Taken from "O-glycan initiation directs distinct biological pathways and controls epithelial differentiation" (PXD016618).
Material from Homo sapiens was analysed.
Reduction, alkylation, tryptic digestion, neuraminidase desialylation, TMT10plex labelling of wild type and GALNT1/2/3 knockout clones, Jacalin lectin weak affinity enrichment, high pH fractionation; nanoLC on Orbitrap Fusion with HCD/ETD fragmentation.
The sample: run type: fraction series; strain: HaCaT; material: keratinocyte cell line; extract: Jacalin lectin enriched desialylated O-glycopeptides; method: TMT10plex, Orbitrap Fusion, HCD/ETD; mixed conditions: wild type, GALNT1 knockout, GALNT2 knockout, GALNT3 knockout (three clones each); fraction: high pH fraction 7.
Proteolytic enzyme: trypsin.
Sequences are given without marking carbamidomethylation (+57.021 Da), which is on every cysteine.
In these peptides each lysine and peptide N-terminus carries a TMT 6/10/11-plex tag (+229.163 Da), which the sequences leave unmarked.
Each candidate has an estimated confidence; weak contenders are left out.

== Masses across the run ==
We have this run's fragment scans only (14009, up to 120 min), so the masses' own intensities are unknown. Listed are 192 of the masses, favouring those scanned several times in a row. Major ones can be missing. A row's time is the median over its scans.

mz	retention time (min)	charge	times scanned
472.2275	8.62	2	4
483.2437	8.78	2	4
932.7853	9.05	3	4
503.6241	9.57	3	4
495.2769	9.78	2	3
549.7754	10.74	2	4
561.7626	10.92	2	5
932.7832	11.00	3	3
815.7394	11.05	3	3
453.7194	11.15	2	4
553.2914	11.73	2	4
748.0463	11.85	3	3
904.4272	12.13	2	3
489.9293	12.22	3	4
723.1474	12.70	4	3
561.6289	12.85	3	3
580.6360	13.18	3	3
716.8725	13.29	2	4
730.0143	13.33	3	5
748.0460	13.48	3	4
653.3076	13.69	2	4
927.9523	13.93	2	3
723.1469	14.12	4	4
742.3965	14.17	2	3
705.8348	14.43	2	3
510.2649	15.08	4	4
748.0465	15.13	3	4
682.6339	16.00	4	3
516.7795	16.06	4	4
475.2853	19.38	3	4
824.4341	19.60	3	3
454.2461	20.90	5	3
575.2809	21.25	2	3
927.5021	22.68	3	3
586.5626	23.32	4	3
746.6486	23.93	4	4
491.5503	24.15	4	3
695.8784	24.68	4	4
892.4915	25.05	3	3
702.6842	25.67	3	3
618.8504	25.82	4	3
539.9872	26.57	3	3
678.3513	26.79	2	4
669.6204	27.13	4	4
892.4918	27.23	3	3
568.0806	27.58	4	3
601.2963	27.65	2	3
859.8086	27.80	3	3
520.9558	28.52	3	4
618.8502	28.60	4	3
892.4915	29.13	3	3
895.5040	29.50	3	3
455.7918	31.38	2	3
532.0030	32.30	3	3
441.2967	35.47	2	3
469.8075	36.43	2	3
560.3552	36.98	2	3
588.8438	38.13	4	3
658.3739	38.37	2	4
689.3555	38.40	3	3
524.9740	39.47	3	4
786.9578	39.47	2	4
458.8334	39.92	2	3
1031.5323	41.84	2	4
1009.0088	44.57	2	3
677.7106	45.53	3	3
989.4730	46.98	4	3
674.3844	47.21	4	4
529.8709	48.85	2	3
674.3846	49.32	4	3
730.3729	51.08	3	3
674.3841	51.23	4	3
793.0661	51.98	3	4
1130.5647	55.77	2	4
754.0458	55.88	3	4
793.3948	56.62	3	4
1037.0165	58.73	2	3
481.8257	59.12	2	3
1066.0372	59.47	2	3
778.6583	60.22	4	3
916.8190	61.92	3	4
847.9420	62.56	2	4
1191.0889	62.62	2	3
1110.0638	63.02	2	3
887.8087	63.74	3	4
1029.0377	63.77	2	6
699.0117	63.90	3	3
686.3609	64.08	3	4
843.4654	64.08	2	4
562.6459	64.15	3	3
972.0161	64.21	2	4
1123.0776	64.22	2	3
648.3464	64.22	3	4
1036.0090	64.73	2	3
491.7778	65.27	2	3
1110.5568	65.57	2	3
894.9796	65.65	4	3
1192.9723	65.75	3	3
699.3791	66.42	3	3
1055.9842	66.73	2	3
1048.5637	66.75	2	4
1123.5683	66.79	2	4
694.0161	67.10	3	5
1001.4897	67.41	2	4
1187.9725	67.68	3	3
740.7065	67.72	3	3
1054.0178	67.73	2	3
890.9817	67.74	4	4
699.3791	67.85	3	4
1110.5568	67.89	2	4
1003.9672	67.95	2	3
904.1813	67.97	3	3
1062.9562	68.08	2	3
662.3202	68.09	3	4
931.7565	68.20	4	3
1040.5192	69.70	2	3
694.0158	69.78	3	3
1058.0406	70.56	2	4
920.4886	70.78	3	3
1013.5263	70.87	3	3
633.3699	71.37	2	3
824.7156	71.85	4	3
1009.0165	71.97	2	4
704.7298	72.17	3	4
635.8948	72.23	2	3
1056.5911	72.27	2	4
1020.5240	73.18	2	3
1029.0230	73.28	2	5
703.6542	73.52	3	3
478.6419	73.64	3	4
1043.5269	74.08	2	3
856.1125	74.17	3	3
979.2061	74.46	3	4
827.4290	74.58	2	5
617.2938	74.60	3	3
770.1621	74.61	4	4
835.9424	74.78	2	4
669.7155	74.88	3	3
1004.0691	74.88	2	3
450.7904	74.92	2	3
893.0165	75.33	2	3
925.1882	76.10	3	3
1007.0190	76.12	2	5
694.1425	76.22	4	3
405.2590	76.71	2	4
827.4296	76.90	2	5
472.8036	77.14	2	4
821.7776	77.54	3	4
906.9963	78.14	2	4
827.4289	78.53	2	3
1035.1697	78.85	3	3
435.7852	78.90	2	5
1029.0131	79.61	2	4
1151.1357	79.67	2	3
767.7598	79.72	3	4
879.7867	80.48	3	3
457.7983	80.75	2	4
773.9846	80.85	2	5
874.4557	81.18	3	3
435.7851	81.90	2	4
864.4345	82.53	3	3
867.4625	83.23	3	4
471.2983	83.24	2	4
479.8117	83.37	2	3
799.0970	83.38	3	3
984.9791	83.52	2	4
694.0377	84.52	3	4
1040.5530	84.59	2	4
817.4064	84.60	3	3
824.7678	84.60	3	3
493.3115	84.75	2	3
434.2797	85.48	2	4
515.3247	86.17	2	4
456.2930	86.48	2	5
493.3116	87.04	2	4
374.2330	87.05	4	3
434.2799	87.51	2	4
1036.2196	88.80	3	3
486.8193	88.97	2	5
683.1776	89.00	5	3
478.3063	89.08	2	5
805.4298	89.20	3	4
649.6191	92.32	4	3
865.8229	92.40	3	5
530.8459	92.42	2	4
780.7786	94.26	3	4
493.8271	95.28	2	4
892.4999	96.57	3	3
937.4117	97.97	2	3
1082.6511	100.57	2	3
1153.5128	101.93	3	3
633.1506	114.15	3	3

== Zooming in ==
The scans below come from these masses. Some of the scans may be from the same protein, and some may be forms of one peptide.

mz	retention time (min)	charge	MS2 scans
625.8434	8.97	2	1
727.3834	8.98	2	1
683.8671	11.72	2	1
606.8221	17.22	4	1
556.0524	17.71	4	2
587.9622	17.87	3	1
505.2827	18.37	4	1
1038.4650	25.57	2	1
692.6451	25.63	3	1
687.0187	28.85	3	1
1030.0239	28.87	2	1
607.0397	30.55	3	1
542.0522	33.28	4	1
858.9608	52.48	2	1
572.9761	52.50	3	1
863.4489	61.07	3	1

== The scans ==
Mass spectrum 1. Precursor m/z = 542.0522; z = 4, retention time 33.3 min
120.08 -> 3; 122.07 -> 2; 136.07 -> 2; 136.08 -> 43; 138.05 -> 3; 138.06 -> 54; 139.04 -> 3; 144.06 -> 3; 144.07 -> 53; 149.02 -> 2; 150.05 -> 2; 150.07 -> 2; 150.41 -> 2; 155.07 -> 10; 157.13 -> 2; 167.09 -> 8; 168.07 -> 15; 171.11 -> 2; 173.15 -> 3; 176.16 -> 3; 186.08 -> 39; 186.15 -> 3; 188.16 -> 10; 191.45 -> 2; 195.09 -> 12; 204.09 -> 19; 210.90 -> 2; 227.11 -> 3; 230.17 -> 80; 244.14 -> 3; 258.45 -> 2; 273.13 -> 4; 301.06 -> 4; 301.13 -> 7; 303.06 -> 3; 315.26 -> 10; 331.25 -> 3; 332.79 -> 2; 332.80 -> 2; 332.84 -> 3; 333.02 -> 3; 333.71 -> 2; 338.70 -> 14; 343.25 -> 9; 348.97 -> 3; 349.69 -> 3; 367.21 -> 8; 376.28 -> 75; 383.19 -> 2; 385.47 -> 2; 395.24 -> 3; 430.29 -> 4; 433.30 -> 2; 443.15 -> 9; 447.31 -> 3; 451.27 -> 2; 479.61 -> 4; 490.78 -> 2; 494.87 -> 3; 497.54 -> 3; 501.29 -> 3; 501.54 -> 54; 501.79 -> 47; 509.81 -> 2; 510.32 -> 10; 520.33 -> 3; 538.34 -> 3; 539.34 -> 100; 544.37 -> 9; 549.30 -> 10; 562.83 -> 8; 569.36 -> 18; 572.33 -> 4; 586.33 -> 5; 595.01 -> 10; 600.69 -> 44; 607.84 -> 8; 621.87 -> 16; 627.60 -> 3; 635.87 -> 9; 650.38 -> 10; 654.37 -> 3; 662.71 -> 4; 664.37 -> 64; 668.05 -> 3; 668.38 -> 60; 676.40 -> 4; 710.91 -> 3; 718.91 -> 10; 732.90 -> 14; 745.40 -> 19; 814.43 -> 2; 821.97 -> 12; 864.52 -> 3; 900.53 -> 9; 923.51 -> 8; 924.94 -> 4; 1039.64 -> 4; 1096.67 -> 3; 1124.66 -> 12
Candidate peptides: {"ISRPPTSVGHYK + O-linked sugar of composition HexNAc1Hex1 (+365.132 Da) (site open)": "90%"}
Protein: Beta-1,4-galactosyltransferase 3 (B4GALT3, O60512)
Fragment assignments: y1 = 376.28; y2 = 539.34; y3 = 676.40; y3++ = 338.70; y4++ = 367.21; y9++ = 607.84; b1 = 343.25; b2 = 430.29; b9 = 1124.66; b9++ = 562.83; b3-NH3 = 569.36; b4-NH3++ = 333.71; b6-NH3 = 864.52; a1 = 315.26; a9 = 1096.67; oxonium HexNAc fragment = 138.06; oxonium HexNAc fragment = 144.07; oxonium HexNAc-2H2O = 168.07; oxonium HexNAc-H2O = 186.08; oxonium HexNAc = 204.09; Y1++++ = 501.54; Y0+++ = 600.69; Y1+++ = 668.38; Y0++ = 900.53; int GH-CO = 167.09; int GH = 195.09; int SR = 244.14; int HY-CO = 273.13; int HY = 301.13; int PPTS = 383.19; immonium Y = 136.08; intact tag = 230.17; Y1++++ M+1 = 501.79

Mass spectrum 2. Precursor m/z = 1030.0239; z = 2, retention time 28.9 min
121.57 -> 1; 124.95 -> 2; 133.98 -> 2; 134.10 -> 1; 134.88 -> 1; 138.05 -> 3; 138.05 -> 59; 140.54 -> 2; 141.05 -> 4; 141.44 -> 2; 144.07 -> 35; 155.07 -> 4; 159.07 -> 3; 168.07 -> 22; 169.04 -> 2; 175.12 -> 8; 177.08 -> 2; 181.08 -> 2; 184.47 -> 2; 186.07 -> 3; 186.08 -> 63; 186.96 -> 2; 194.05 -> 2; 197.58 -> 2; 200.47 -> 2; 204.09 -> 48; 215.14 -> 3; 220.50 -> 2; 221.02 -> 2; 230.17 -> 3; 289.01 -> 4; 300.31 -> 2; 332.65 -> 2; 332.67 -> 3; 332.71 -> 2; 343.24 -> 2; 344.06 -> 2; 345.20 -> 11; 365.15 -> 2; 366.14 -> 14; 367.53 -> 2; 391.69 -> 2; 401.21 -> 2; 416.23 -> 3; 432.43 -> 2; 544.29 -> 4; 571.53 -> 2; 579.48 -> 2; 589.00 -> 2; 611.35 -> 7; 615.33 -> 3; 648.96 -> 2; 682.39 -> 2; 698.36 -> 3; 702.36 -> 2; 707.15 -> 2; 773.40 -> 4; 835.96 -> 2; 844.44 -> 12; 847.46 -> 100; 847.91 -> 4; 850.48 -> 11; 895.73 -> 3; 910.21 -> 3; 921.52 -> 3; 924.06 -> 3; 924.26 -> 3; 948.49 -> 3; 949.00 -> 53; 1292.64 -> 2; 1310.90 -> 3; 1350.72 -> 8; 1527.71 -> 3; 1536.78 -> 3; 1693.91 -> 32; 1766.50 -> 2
Candidate peptides: {"DAQAS(+365.13)AAPAAPLPER": "90%"}
Protein: Equilibrative nucleoside transporter 1 (SLC29A1, Q99808)
Fragment assignments: y1 = 175.12; y3 = 401.21; y5 = 611.35; y6 = 682.39; y8 = 850.48; y9 = 921.52; b1 = 345.20; b2 = 416.23; b3 = 544.29; b4 = 615.33; b5 = 702.36; b6 = 773.40; b7 = 844.44; oxonium HexNAc fragment = 138.05; oxonium HexNAc fragment = 144.07; oxonium HexNAc-2H2O = 168.07; oxonium HexNAc-H2O = 186.08; oxonium HexNAc = 204.09; oxonium HexHexNAc = 366.14; Y0++ = 847.46; Y1++ = 949.00; Y0 = 1693.91; intact tag = 230.17

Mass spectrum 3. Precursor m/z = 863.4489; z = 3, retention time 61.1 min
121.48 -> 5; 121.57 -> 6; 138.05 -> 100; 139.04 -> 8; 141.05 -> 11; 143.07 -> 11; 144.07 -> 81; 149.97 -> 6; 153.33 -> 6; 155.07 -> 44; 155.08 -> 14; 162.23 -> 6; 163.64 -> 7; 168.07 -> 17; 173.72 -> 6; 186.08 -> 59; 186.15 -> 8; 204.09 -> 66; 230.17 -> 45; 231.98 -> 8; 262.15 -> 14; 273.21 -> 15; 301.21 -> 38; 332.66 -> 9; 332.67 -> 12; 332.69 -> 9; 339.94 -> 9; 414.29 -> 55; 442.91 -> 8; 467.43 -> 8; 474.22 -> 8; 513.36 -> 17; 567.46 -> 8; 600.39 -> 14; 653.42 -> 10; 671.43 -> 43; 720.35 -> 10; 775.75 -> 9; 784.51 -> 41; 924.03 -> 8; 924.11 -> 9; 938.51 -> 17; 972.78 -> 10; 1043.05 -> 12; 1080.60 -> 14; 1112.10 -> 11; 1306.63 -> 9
Candidate peptides: {"ALVSALPGM(+15.99)EAPLSHLESR with O-linked sugar of composition HexNAc1Hex1 (+365.132 Da) (unlocalised)": "90%"}
Protein: Solute carrier family 52, riboflavin transporter, member 3 (SLC52A3, Q9NQ40)
Fragment assignments: y2 = 262.15; y8 = 938.51; y13++ = 720.35; b1 = 301.21; b2 = 414.29; b3 = 513.36; b4 = 600.39; b5 = 671.43; b6 = 784.51; b5-H2O = 653.42; a1 = 273.21; oxonium HexNAc fragment = 138.05; oxonium HexNAc fragment = 144.07; oxonium HexNAc-2H2O = 168.07; oxonium HexNAc-H2O = 186.08; oxonium HexNAc = 204.09; Y0++ = 1112.10; int PG = 155.08; intact tag = 230.17

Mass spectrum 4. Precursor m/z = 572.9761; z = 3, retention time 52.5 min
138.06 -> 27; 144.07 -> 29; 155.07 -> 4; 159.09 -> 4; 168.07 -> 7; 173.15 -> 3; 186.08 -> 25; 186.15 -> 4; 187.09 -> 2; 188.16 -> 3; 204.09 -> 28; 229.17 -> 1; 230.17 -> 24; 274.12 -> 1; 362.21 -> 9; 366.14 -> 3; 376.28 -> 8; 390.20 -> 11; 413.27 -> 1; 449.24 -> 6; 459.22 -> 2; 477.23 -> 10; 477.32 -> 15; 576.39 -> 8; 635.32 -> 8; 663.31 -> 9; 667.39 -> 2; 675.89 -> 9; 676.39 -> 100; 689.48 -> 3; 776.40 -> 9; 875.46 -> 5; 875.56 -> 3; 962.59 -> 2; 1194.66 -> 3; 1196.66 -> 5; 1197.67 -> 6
Candidate peptides: {"CSWLVTK plus O-linked sugar of composition HexNAc1Hex1 (+365.132 Da), site not determined": "90%"}
Protein: Tumor necrosis factor receptor superfamily member 14 (TNFRSF14, Q92956)
Fragment assignments: y1 = 376.28; y2 = 477.32; y3 = 576.39; y4 = 689.48; y5 = 875.56; y6 = 962.59; b1 = 390.20; b2 = 477.23; b3 = 663.31; b4 = 776.40; b5 = 875.46; b2-H2O = 459.22; a1 = 362.21; a2 = 449.24; a3 = 635.32; oxonium HexNAc fragment = 138.06; oxonium HexNAc fragment = 144.07; oxonium HexNAc-2H2O = 168.07; oxonium HexNAc-H2O = 186.08; oxonium HexNAc = 204.09; oxonium HexHexNAc = 366.14; Y0++ = 676.39; int SW = 274.12; immonium W = 159.09; intact tag = 230.17

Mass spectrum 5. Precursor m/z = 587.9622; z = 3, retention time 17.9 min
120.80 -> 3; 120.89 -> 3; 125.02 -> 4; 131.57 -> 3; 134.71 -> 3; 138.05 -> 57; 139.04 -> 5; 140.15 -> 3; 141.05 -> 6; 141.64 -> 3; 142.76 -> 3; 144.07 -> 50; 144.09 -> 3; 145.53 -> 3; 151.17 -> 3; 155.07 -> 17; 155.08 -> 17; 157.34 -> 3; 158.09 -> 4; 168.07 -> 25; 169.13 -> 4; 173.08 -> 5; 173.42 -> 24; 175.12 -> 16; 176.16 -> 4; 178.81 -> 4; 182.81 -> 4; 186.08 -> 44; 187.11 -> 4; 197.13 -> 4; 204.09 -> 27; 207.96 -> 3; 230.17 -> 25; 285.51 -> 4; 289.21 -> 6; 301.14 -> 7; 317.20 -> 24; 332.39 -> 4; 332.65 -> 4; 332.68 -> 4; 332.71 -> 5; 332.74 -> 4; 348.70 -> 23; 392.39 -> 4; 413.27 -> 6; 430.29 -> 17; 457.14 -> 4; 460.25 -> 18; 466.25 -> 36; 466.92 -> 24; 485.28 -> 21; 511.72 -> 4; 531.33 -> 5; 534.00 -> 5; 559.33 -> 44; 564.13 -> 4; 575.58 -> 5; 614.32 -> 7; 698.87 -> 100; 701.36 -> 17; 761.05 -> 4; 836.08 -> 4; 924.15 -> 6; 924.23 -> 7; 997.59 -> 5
Candidate peptides: {"SLEHSEGPVGR and O-linked sugar of composition HexNAc1Hex1 (+365.132 Da), position not fixed by the fragments": "90%"}
Protein: Solute carrier family 38 member 10 (SLC38A10, Q9HBR0)
Fragment assignments: y1 = 175.12; y5 = 485.28; y6 = 614.32; y7 = 701.36; b1 = 317.20; b2 = 430.29; b3 = 559.33; b4++ = 348.70; y1-NH3 = 158.09; a1 = 289.21; a3 = 531.33; oxonium HexNAc fragment = 138.05; oxonium HexNAc fragment = 144.07; oxonium HexNAc-2H2O = 168.07; oxonium HexNAc-H2O = 186.08; oxonium HexNAc = 204.09; Y0+++ = 466.25; Y0++ = 698.87; int GP = 155.08; int PV-CO = 169.13; int PV = 197.13; intact tag = 230.17

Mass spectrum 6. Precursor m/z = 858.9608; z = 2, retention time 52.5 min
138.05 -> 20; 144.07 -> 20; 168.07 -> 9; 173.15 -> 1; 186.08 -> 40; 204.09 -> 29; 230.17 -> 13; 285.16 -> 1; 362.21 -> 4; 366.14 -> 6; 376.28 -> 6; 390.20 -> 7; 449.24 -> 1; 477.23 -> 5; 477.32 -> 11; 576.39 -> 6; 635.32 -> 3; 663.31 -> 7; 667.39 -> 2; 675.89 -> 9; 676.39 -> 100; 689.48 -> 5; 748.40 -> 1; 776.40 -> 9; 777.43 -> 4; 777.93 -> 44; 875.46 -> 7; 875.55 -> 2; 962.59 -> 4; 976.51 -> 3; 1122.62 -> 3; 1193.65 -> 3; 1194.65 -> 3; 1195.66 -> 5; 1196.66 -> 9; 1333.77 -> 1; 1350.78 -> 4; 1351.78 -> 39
Candidate peptides: {"CSWLVTK and O-linked sugar of composition HexNAc1Hex1 (+365.132 Da), position not fixed by the fragments": "90%"}
Protein: Tumor necrosis factor receptor superfamily member 14 (TNFRSF14, Q92956)
Fragment assignments: y1 = 376.28; y2 = 477.32; y3 = 576.39; y4 = 689.48; y5 = 875.55; y6 = 962.59; b1 = 390.20; b2 = 477.23; b3 = 663.31; b4 = 776.40; b5 = 875.46; b6 = 976.51; a1 = 362.21; a2 = 449.24; a3 = 635.32; a4 = 748.40; oxonium HexNAc fragment = 138.05; oxonium HexNAc fragment = 144.07; oxonium HexNAc-2H2O = 168.07; oxonium HexNAc-H2O = 186.08; oxonium HexNAc = 204.09; oxonium HexHexNAc = 366.14; Y0++ = 676.39; Y1++ = 777.93; Y0 = 1351.78; intact tag = 230.17

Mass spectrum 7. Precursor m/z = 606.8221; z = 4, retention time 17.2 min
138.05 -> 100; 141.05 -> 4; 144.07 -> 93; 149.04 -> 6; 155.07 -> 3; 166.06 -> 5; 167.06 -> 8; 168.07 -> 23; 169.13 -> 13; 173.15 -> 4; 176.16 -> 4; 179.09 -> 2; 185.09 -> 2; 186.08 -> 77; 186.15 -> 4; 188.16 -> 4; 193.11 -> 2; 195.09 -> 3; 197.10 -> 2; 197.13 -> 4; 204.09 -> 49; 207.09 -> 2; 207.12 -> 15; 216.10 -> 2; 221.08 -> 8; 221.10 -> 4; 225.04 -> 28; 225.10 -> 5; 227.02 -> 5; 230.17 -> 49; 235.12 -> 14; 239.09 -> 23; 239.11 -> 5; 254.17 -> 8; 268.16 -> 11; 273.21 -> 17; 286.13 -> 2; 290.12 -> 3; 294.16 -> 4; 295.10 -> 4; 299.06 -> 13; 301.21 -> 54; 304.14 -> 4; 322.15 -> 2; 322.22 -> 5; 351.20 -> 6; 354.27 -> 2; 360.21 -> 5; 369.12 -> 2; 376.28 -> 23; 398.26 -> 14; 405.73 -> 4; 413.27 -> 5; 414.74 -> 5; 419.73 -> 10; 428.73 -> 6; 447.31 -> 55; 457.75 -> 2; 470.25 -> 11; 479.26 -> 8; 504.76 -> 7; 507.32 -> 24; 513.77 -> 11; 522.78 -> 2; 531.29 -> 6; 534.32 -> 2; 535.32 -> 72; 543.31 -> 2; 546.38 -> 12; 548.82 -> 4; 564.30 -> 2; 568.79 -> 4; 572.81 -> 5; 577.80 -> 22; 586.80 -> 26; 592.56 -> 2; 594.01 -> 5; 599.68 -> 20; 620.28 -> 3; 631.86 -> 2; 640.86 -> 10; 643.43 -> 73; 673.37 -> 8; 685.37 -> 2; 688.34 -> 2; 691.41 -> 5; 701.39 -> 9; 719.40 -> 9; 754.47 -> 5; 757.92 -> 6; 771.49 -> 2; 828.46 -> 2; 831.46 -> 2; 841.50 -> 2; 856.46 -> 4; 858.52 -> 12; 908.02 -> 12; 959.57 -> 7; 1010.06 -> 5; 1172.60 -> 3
Candidate peptides: {"APHPSHTSQPVAK and O-linked sugar of composition HexNAc3 (+609.238 Da), position not fixed by the fragments": "90%"}
Protein: Agrin (AGRN, O00468)
Fragment assignments: y1 = 376.28; y2 = 447.31; y3 = 546.38; y4 = 643.43; y4++ = 322.22; y5 = 771.49; y6 = 858.52; y7 = 959.57; y8++ = 548.82; y10++ = 640.86; y12++ = 757.92; b1 = 301.21; b2 = 398.26; b3 = 535.32; b3++ = 268.16; b5 = 719.40; b5++ = 360.21; b6 = 856.46; b6++ = 428.73; b7++ = 479.26; b8++ = 522.78; b9 = 1172.60; b9++ = 586.80; y5-NH3 = 754.47; y6-NH3 = 841.50; y10-H2O++ = 631.86; b5-H2O = 701.39; b5-H2O++ = 351.20; b6-H2O++ = 419.73; b7-H2O++ = 470.25; b8-H2O++ = 513.77; b9-H2O++ = 577.80; a1 = 273.21; a3 = 507.32; a5 = 691.41; a6 = 828.46; oxonium HexNAc fragment = 138.05; oxonium HexNAc fragment = 144.07; oxonium HexNAc-2H2O = 168.07; oxonium HexNAc-H2O = 186.08; oxonium HexNAc = 204.09; Y1+++ = 673.37; Y0++ = 908.02; int PV-CO = 169.13; int PS = 185.09; int SH-CO = 197.10; int PV = 197.13; int SH-H2O = 207.09; int PH-CO = 207.12; int SQ = 216.10; int HT-H2O = 221.10; int SH = 225.10; int PH = 235.12; int HT = 239.11; int HPS-H2O = 304.14; int HPS = 322.15; intact tag = 230.17

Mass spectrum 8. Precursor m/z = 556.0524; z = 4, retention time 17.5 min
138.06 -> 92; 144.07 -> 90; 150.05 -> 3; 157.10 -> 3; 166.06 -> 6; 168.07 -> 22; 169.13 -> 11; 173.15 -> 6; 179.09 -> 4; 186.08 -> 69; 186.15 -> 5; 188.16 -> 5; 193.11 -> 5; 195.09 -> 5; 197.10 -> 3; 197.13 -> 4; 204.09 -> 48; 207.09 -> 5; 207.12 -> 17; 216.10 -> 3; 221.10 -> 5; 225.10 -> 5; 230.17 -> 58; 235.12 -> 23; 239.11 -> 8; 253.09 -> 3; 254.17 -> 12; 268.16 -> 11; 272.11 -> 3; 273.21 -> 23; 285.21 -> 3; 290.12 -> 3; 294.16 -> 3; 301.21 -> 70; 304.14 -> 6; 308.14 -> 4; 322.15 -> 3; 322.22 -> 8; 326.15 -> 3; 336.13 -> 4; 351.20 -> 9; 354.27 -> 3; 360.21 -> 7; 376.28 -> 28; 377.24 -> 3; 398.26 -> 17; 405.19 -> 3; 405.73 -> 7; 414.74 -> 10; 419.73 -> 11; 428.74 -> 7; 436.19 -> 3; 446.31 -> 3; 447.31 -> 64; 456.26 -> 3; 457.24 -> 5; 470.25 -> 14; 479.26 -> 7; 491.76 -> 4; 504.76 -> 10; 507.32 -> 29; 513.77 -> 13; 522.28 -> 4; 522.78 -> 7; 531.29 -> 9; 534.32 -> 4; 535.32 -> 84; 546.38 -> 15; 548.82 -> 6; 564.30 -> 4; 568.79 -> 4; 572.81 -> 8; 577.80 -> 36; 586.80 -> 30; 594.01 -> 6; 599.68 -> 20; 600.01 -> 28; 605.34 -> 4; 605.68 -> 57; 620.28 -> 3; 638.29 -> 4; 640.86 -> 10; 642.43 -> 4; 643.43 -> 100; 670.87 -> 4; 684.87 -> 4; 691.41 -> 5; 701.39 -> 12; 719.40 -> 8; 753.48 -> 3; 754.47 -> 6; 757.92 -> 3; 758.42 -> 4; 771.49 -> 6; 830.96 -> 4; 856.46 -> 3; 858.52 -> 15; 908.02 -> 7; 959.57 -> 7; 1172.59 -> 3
Candidate peptides: {"APHPSHTSQPVAK + O-linked sugar of composition HexNAc2 (+406.159 Da) (site open)": "90%"}
Protein: Agrin (AGRN, O00468)
Fragment assignments: y1 = 376.28; y2 = 447.31; y3 = 546.38; y4 = 643.43; y4++ = 322.22; y5 = 771.49; y6 = 858.52; y7 = 959.57; y8++ = 548.82; y10++ = 640.86; y12++ = 757.92; b1 = 301.21; b2 = 398.26; b3 = 535.32; b3++ = 268.16; b5 = 719.40; b5++ = 360.21; b6 = 856.46; b6++ = 428.74; b7++ = 479.26; b8++ = 522.78; b9 = 1172.59; b9++ = 586.80; b11++ = 684.87; y5-NH3 = 754.47; b5-H2O = 701.39; b5-H2O++ = 351.20; b6-H2O++ = 419.73; b7-H2O++ = 470.25; b8-H2O++ = 513.77; b9-H2O++ = 577.80; a1 = 273.21; a3 = 507.32; a5 = 691.41; oxonium HexNAc fragment = 138.06; oxonium HexNAc fragment = 144.07; oxonium HexNAc-2H2O = 168.07; oxonium HexNAc-H2O = 186.08; oxonium HexNAc = 204.09; Y0+++ = 605.68; Y0++ = 908.02; int PV-CO = 169.13; int SH-CO = 197.10; int PV = 197.13; int SH-H2O = 207.09; int PH-CO = 207.12; int SQ = 216.10; int HT-H2O = 221.10; int SH = 225.10; int PH = 235.12; int HT = 239.11; int HPS-H2O = 304.14; int SHT-H2O = 308.14; int HPS = 322.15; int SHT = 326.15; int PSHTSQ = 638.29; intact tag = 230.17; y12++ M+1 = 758.42

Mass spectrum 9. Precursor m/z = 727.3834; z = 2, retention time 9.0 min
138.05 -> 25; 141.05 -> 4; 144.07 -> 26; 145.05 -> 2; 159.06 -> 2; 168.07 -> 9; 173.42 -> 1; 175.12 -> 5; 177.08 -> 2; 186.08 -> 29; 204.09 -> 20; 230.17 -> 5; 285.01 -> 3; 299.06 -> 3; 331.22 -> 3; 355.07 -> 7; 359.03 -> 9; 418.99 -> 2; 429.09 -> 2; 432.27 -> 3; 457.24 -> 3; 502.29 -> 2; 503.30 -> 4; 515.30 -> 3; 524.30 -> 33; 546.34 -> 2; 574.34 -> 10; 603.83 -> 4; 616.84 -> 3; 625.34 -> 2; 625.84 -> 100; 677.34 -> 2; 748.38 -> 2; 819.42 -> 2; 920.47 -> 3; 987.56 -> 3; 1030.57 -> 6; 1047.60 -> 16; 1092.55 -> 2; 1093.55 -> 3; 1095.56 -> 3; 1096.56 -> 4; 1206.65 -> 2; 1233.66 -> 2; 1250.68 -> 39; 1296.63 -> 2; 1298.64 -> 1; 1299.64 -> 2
Candidate peptides: {"TTAAPTTR plus O-linked sugar of composition HexNAc2 (+406.159 Da), site not determined": "90%"}
Protein: Agrin (AGRN, O00468)
Fragment assignments: y1 = 175.12; b1 = 331.22; b2 = 432.27; b3 = 503.30; b4 = 574.34; y4-NH3 = 457.24; a4 = 546.34; oxonium HexNAc fragment = 138.05; oxonium HexNAc fragment = 144.07; oxonium HexNAc-2H2O = 168.07; oxonium HexNAc-H2O = 186.08; oxonium HexNAc = 204.09; Y0++ = 524.30; Y1++ = 625.84; Y0 = 1047.60; Y1 = 1250.68; intact tag = 230.17

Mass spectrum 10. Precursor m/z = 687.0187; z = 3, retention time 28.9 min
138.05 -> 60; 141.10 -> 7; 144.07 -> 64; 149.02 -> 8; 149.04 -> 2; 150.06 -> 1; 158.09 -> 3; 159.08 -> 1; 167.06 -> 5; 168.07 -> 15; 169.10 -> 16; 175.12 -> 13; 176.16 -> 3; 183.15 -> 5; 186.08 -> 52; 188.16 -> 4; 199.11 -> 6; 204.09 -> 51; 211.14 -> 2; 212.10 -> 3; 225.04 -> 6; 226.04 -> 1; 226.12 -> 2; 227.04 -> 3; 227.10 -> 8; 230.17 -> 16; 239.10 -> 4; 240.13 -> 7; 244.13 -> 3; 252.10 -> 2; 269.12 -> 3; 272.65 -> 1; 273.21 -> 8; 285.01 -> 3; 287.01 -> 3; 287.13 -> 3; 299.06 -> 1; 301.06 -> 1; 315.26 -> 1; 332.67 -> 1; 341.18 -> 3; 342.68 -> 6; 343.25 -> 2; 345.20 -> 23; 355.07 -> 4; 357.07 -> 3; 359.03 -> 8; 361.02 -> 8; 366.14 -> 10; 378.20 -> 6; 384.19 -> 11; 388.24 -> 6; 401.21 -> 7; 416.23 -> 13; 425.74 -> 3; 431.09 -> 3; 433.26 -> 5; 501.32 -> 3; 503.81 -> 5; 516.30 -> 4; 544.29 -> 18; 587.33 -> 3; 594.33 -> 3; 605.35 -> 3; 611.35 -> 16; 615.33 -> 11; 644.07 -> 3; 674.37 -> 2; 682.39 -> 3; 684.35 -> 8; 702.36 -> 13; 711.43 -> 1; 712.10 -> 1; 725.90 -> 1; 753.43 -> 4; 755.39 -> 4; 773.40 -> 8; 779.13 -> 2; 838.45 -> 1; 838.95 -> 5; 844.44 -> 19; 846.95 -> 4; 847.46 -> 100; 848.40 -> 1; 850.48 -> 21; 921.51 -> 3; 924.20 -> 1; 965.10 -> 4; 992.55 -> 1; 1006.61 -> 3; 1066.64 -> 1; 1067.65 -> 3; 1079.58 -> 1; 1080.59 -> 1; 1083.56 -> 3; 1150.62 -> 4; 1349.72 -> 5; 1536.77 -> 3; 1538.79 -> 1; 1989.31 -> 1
Candidate peptides: {"DAQAS(+365.13)AAPAAPLPER": "90%"}
Protein: Equilibrative nucleoside transporter 1 (SLC29A1, Q99808)
Fragment assignments: y1 = 175.12; y3 = 401.21; y5 = 611.35; y6 = 682.39; y7 = 753.43; y8 = 850.48; y8++ = 425.74; y9 = 921.51; y10 = 992.55; y11 = 1079.58; y12 = 1150.62; y14 = 1349.72; b1 = 345.20; b2 = 416.23; b3 = 544.29; b4 = 615.33; b5 = 702.36; b6 = 773.40; b7 = 844.44; b10 = 1083.56; y1-NH3 = 158.09; y2-NH3 = 287.13; y3-NH3 = 384.19; y5-NH3 = 594.33; b5-H2O = 684.35; b6-H2O = 755.39; a2 = 388.24; a3 = 516.30; a4 = 587.33; a5 = 674.37; oxonium HexNAc fragment = 138.05; oxonium HexNAc fragment = 144.07; oxonium HexNAc-2H2O = 168.07; oxonium HexNAc-H2O = 186.08; oxonium HexNAc = 204.09; oxonium HexHexNAc = 366.14; Y0++ = 847.46; int AP-CO = 141.10; int AS = 159.08; int AP = 169.10; int PL-CO = 183.15; int PE-CO = 199.11; int PL = 211.14; int PE = 227.10; int AAP = 240.13; intact tag = 230.17; y11 M+1 = 1080.59

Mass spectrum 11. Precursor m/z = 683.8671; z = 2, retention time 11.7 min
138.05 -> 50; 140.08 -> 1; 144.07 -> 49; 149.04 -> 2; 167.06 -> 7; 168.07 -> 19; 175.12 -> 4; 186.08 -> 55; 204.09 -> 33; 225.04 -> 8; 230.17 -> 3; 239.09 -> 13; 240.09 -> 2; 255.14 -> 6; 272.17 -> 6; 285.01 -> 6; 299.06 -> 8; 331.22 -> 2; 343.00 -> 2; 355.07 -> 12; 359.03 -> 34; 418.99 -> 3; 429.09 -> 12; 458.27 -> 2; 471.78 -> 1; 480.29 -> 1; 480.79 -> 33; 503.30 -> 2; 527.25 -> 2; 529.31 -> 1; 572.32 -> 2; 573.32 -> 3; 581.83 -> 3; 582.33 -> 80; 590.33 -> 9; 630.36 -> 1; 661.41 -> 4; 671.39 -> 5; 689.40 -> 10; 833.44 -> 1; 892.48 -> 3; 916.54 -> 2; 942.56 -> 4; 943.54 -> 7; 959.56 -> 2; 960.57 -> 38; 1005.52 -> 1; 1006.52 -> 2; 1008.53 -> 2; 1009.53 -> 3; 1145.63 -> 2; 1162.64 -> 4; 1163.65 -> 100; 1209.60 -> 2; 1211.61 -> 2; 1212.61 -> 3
Candidate peptides: {"TTASVPR + O-linked sugar of composition HexNAc2 (+406.159 Da) (site open)": "90%"}
Protein: Agrin (AGRN, O00468)
Fragment assignments: y1 = 175.12; y2 = 272.17; y4 = 458.27; y5 = 529.31; y6 = 630.36; b1 = 331.22; b3 = 503.30; b4 = 590.33; b5 = 689.40; y2-NH3 = 255.14; b4-H2O = 572.32; b5-H2O = 671.39; a5 = 661.41; oxonium HexNAc fragment = 138.05; oxonium HexNAc fragment = 144.07; oxonium HexNAc-2H2O = 168.07; oxonium HexNAc-H2O = 186.08; oxonium HexNAc = 204.09; Y0++ = 480.79; Y1++ = 582.33; Y0 = 960.57; Y1 = 1163.65; intact tag = 230.17

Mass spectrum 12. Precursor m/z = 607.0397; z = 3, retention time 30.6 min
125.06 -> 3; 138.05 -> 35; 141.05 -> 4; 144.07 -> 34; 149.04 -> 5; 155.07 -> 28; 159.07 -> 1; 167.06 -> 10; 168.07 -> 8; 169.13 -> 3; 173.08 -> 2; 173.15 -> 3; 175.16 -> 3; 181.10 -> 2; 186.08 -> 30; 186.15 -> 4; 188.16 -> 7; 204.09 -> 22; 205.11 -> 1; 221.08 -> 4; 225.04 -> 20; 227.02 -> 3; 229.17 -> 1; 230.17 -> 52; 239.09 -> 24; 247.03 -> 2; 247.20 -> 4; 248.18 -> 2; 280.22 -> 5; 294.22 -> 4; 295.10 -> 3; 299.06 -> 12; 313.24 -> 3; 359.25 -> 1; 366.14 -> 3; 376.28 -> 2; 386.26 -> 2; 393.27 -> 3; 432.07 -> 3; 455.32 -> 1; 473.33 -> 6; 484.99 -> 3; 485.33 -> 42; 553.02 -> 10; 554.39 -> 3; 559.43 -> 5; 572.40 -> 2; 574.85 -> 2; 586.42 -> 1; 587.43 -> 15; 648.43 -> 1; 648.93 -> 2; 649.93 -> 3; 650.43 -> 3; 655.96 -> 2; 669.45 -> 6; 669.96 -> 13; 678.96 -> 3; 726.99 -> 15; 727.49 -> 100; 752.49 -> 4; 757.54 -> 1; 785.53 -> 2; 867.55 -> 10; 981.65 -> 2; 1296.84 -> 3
Candidate peptides: {"KPT(+365.13)PVPK": "90%"}
Protein: Titin (TTN, Q8WZ42)
Fragment assignments: y1 = 376.28; y2 = 473.33; y3 = 572.40; y4 = 669.45; y6 = 867.55; b1 = 587.43; b1++ = 294.22; b3 = 785.53; b3++ = 393.27; b5 = 981.65; y1-NH3 = 359.25; y2-H2O = 455.32; y3-H2O = 554.39; y5-H2O = 752.49; a1 = 559.43; a3 = 757.54; oxonium HexNAc fragment = 138.05; oxonium HexNAc fragment = 144.07; oxonium HexNAc-2H2O = 168.07; oxonium HexNAc-H2O = 186.08; oxonium HexNAc = 204.09; oxonium HexHexNAc = 366.14; Y0+++ = 485.33; Y1+++ = 553.02; Y0++ = 727.49; intact tag = 230.17

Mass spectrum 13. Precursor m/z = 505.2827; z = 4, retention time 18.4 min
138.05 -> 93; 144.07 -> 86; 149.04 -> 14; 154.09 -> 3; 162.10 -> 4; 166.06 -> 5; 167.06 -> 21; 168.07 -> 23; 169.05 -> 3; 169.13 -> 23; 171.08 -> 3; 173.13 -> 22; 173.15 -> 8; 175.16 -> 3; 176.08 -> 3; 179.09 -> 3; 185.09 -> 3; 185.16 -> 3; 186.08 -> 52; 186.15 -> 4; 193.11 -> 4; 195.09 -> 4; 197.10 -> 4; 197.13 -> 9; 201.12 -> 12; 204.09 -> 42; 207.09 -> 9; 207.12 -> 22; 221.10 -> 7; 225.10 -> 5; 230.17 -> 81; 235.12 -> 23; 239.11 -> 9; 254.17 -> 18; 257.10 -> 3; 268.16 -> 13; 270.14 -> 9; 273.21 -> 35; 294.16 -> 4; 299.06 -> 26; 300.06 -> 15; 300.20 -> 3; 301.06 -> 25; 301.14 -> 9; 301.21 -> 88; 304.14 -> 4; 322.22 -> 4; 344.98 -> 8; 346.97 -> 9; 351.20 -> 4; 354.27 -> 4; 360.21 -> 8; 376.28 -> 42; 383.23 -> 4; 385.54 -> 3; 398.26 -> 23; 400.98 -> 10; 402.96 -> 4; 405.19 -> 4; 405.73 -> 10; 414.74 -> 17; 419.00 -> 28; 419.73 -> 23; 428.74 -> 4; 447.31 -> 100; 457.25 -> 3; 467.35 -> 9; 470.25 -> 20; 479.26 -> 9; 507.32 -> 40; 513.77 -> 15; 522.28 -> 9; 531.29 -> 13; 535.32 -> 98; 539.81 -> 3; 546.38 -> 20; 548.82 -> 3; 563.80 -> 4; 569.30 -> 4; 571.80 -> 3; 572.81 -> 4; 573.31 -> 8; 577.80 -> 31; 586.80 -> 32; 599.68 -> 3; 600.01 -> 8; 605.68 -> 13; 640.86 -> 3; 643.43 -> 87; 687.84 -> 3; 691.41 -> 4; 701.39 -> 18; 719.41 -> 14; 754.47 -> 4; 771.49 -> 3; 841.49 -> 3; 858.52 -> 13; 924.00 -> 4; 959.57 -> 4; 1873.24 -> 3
Candidate peptides: {"APHPSHTSQPVAK and O-linked sugar of composition HexNAc1 (+203.079 Da), position not fixed by the fragments": "90%"}
Protein: Agrin (AGRN, O00468)
Fragment assignments: y1 = 376.28; y2 = 447.31; y3 = 546.38; y4 = 643.43; y4++ = 322.22; y5 = 771.49; y6 = 858.52; y7 = 959.57; y8++ = 548.82; y10++ = 640.86; b1 = 301.21; b2 = 398.26; b3 = 535.32; b3++ = 268.16; b5 = 719.41; b5++ = 360.21; b6++ = 428.74; b7++ = 479.26; b9++ = 586.80; y5-NH3 = 754.47; y6-NH3 = 841.49; y8-H2O++ = 539.81; b5-H2O = 701.39; b5-H2O++ = 351.20; b6-H2O++ = 419.73; b7-H2O++ = 470.25; b8-H2O++ = 513.77; b9-H2O++ = 577.80; a1 = 273.21; a3 = 507.32; a5 = 691.41; oxonium HexNAc fragment = 138.05; oxonium HexNAc fragment = 144.07; oxonium HexNAc-2H2O = 168.07; oxonium HexNAc-H2O = 186.08; oxonium HexNAc = 204.09; Y0+++ = 605.68; int PV-CO = 169.13; int PS = 185.09; int SH-CO = 197.10; int PV = 197.13; int SH-H2O = 207.09; int PH-CO = 207.12; int HT-H2O = 221.10; int SH = 225.10; int PH = 235.12; int HT = 239.11; intact tag = 230.17

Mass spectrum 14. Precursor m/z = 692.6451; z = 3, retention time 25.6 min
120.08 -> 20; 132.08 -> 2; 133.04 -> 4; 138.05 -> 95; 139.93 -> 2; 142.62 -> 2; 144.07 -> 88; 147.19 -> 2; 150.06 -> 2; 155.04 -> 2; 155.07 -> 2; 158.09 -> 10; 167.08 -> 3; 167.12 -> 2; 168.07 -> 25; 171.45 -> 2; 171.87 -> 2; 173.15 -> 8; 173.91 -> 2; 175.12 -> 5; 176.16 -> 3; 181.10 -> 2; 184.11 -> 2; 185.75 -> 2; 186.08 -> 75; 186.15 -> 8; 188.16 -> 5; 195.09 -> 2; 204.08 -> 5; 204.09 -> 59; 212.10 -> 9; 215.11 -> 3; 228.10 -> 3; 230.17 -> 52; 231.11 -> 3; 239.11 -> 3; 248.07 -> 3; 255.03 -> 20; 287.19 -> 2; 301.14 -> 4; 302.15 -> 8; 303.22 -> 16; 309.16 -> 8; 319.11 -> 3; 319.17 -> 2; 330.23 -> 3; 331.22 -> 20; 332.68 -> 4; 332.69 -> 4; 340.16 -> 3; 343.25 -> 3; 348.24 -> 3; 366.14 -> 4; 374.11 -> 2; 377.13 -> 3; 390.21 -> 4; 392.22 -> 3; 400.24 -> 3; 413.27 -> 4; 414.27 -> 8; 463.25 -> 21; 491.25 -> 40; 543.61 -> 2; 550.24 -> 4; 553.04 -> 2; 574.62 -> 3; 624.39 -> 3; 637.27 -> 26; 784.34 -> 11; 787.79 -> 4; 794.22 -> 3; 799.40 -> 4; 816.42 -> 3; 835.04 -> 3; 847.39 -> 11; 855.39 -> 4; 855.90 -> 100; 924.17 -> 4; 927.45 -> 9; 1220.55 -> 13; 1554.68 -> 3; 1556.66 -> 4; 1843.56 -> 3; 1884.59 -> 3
Candidate peptides: {"TCPPNQFSCASGR, carrying O-linked sugar of composition HexNAc1Hex1 (+365.132 Da) at an undetermined site": "90%"}
Protein: Prolow-density lipoprotein receptor-related protein 1 (LRP1, Q07954)
Fragment assignments: y1 = 175.12; y3 = 319.17; y4 = 390.21; y5 = 550.24; y6 = 637.27; y7 = 784.34; y11 = 1220.55; b1 = 331.22; b2 = 491.25; b5 = 799.40; b6 = 927.45; y1-NH3 = 158.09; y2-NH3 = 215.11; y3-NH3 = 302.15; a1 = 303.22; a2 = 463.25; oxonium HexNAc fragment = 138.05; oxonium HexNAc fragment = 144.07; oxonium HexNAc-2H2O = 168.07; oxonium HexNAc-H2O = 186.08; oxonium HexNAc = 204.09; oxonium HexHexNAc = 366.14; Y0++ = 855.90; int PN-CO = 184.11; int PN = 212.10; int SC = 248.07; int PPN = 309.16; int SCA = 319.11; int PNQ = 340.16; immonium F = 120.08; immonium C(cam) = 133.04; intact tag = 230.17

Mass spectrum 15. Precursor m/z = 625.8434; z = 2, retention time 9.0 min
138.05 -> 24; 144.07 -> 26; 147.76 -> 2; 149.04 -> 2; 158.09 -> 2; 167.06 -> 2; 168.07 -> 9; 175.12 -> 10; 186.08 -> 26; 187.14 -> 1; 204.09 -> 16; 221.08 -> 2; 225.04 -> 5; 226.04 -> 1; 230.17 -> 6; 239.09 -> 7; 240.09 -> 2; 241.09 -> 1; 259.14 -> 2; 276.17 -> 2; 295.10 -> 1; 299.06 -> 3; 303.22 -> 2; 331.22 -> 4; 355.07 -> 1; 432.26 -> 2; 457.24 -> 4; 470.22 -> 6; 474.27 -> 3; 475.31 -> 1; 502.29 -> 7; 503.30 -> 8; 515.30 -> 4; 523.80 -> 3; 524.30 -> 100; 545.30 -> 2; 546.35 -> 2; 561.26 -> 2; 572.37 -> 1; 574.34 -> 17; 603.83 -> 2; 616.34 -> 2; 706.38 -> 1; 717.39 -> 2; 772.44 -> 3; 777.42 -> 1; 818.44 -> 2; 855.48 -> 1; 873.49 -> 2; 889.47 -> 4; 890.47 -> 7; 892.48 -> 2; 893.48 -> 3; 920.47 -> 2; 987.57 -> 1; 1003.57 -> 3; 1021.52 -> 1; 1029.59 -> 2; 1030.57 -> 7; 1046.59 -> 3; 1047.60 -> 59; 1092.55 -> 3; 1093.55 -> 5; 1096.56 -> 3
Candidate peptides: {"TTAAPTTR and O-linked sugar of composition HexNAc1 (+203.079 Da), position not fixed by the fragments": "90%"}
Protein: Agrin (AGRN, O00468)
Fragment assignments: y1 = 175.12; y2 = 276.17; y4 = 474.27; y5 = 545.30; y6 = 616.34; y7 = 717.39; b1 = 331.22; b2 = 432.26; b3 = 503.30; b4 = 574.34; b6 = 772.44; b7 = 873.49; y1-NH3 = 158.09; y2-NH3 = 259.14; y4-NH3 = 457.24; b7-H2O = 855.48; a1 = 303.22; a3 = 475.31; a4 = 546.35; oxonium HexNAc fragment = 138.05; oxonium HexNAc fragment = 144.07; oxonium HexNAc-2H2O = 168.07; oxonium HexNAc-H2O = 186.08; oxonium HexNAc = 204.09; Y0++ = 524.30; Y0 = 1047.60; intact tag = 230.17

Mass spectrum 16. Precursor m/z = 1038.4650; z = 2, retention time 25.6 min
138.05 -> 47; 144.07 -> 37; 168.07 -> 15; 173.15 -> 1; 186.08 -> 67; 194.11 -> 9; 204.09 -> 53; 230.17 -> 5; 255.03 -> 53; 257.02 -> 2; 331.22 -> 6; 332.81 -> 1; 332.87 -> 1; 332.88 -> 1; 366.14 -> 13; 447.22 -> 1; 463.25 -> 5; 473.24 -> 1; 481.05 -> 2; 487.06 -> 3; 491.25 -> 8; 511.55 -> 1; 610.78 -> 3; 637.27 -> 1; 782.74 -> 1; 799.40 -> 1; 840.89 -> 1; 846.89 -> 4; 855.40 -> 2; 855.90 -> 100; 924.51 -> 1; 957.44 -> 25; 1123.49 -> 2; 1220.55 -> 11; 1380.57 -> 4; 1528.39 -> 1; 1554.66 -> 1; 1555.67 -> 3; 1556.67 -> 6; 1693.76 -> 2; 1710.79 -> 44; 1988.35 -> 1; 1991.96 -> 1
Candidate peptides: {"TCPPNQFSCASGR, carrying O-linked sugar of composition HexNAc1Hex1 (+365.132 Da) at an undetermined site": "90%"}
Protein: Prolow-density lipoprotein receptor-related protein 1 (LRP1, Q07954)
Fragment assignments: y6 = 637.27; y10 = 1123.49; y11 = 1220.55; y11++ = 610.78; y12 = 1380.57; b1 = 331.22; b2 = 491.25; b5 = 799.40; b2-H2O = 473.24; a2 = 463.25; oxonium HexNAc fragment = 138.05; oxonium HexNAc fragment = 144.07; oxonium HexNAc-2H2O = 168.07; oxonium HexNAc-H2O = 186.08; oxonium HexNAc = 204.09; oxonium HexHexNAc = 366.14; Y0++ = 855.90; Y1++ = 957.44; Y0 = 1710.79; intact tag = 230.17

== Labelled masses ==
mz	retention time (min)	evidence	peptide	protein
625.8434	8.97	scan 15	TTAAPTTR and O-linked sugar of composition HexNAc1 (+203.079 Da), position not fixed by the fragments	AGRN
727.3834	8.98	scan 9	TTAAPTTR, carrying O-linked sugar of composition HexNAc2 (+406.159 Da) at an undetermined site	AGRN
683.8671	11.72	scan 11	TTASVPR + O-linked sugar of composition HexNAc2 (+406.159 Da) (site open)	AGRN
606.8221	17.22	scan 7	APHPSHTSQPVAK with O-linked sugar of composition HexNAc3 (+609.238 Da); the site is not settled	AGRN
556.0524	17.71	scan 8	APHPSHTSQPVAK with O-linked sugar of composition HexNAc2 (+406.159 Da); the site is not settled	AGRN
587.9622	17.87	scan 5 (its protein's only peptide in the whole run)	SLEHSEGPVGR with O-linked sugar of composition HexNAc1Hex1 (+365.132 Da); the site is not settled	SLC38A10 (rests on one peptide)
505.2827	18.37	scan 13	APHPSHTSQPVAK and O-linked sugar of composition HexNAc1 (+203.079 Da), position not fixed by the fragments	AGRN
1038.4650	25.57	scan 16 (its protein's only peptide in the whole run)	TCPPNQFSCASGR and O-linked sugar of composition HexNAc1Hex1 (+365.132 Da), position not fixed by the fragments	LRP1 (rests on one peptide)
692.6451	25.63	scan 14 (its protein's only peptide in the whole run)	TCPPNQFSCASGR plus O-linked sugar of composition HexNAc1Hex1 (+365.132 Da), site not determined	LRP1 (rests on one peptide)
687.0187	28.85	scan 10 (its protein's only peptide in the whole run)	DAQAS(+365.13)AAPAAPLPER	SLC29A1 (rests on one peptide)
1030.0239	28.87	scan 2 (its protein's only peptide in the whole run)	DAQAS(+365.13)AAPAAPLPER	SLC29A1 (rests on one peptide)
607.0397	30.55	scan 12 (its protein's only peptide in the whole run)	KPT(+365.13)PVPK	TTN (rests on one peptide)
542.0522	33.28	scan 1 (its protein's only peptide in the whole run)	ISRPPTSVGHYK with O-linked sugar of composition HexNAc1Hex1 (+365.132 Da) (unlocalised)	B4GALT3 (rests on one peptide)
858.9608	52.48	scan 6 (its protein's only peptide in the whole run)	CSWLVTK plus O-linked sugar of composition HexNAc1Hex1 (+365.132 Da), site not determined	TNFRSF14 (rests on one peptide)
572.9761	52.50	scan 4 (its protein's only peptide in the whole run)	CSWLVTK, carrying O-linked sugar of composition HexNAc1Hex1 (+365.132 Da) at an undetermined site	TNFRSF14 (rests on one peptide)
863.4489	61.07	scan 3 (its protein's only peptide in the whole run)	ALVSALPGM(+15.99)EAPLSHLESR plus O-linked sugar of composition HexNAc1Hex1 (+365.132 Da), site not determined	SLC52A3 (rests on one peptide)

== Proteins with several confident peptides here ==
- Scans 7, 8, 9, 11, 13 and 15: 3 peptides of Agrin (AGRN, O00468). These scans cover residues 1026-1032 and 1288-1308 of its 2068 residues.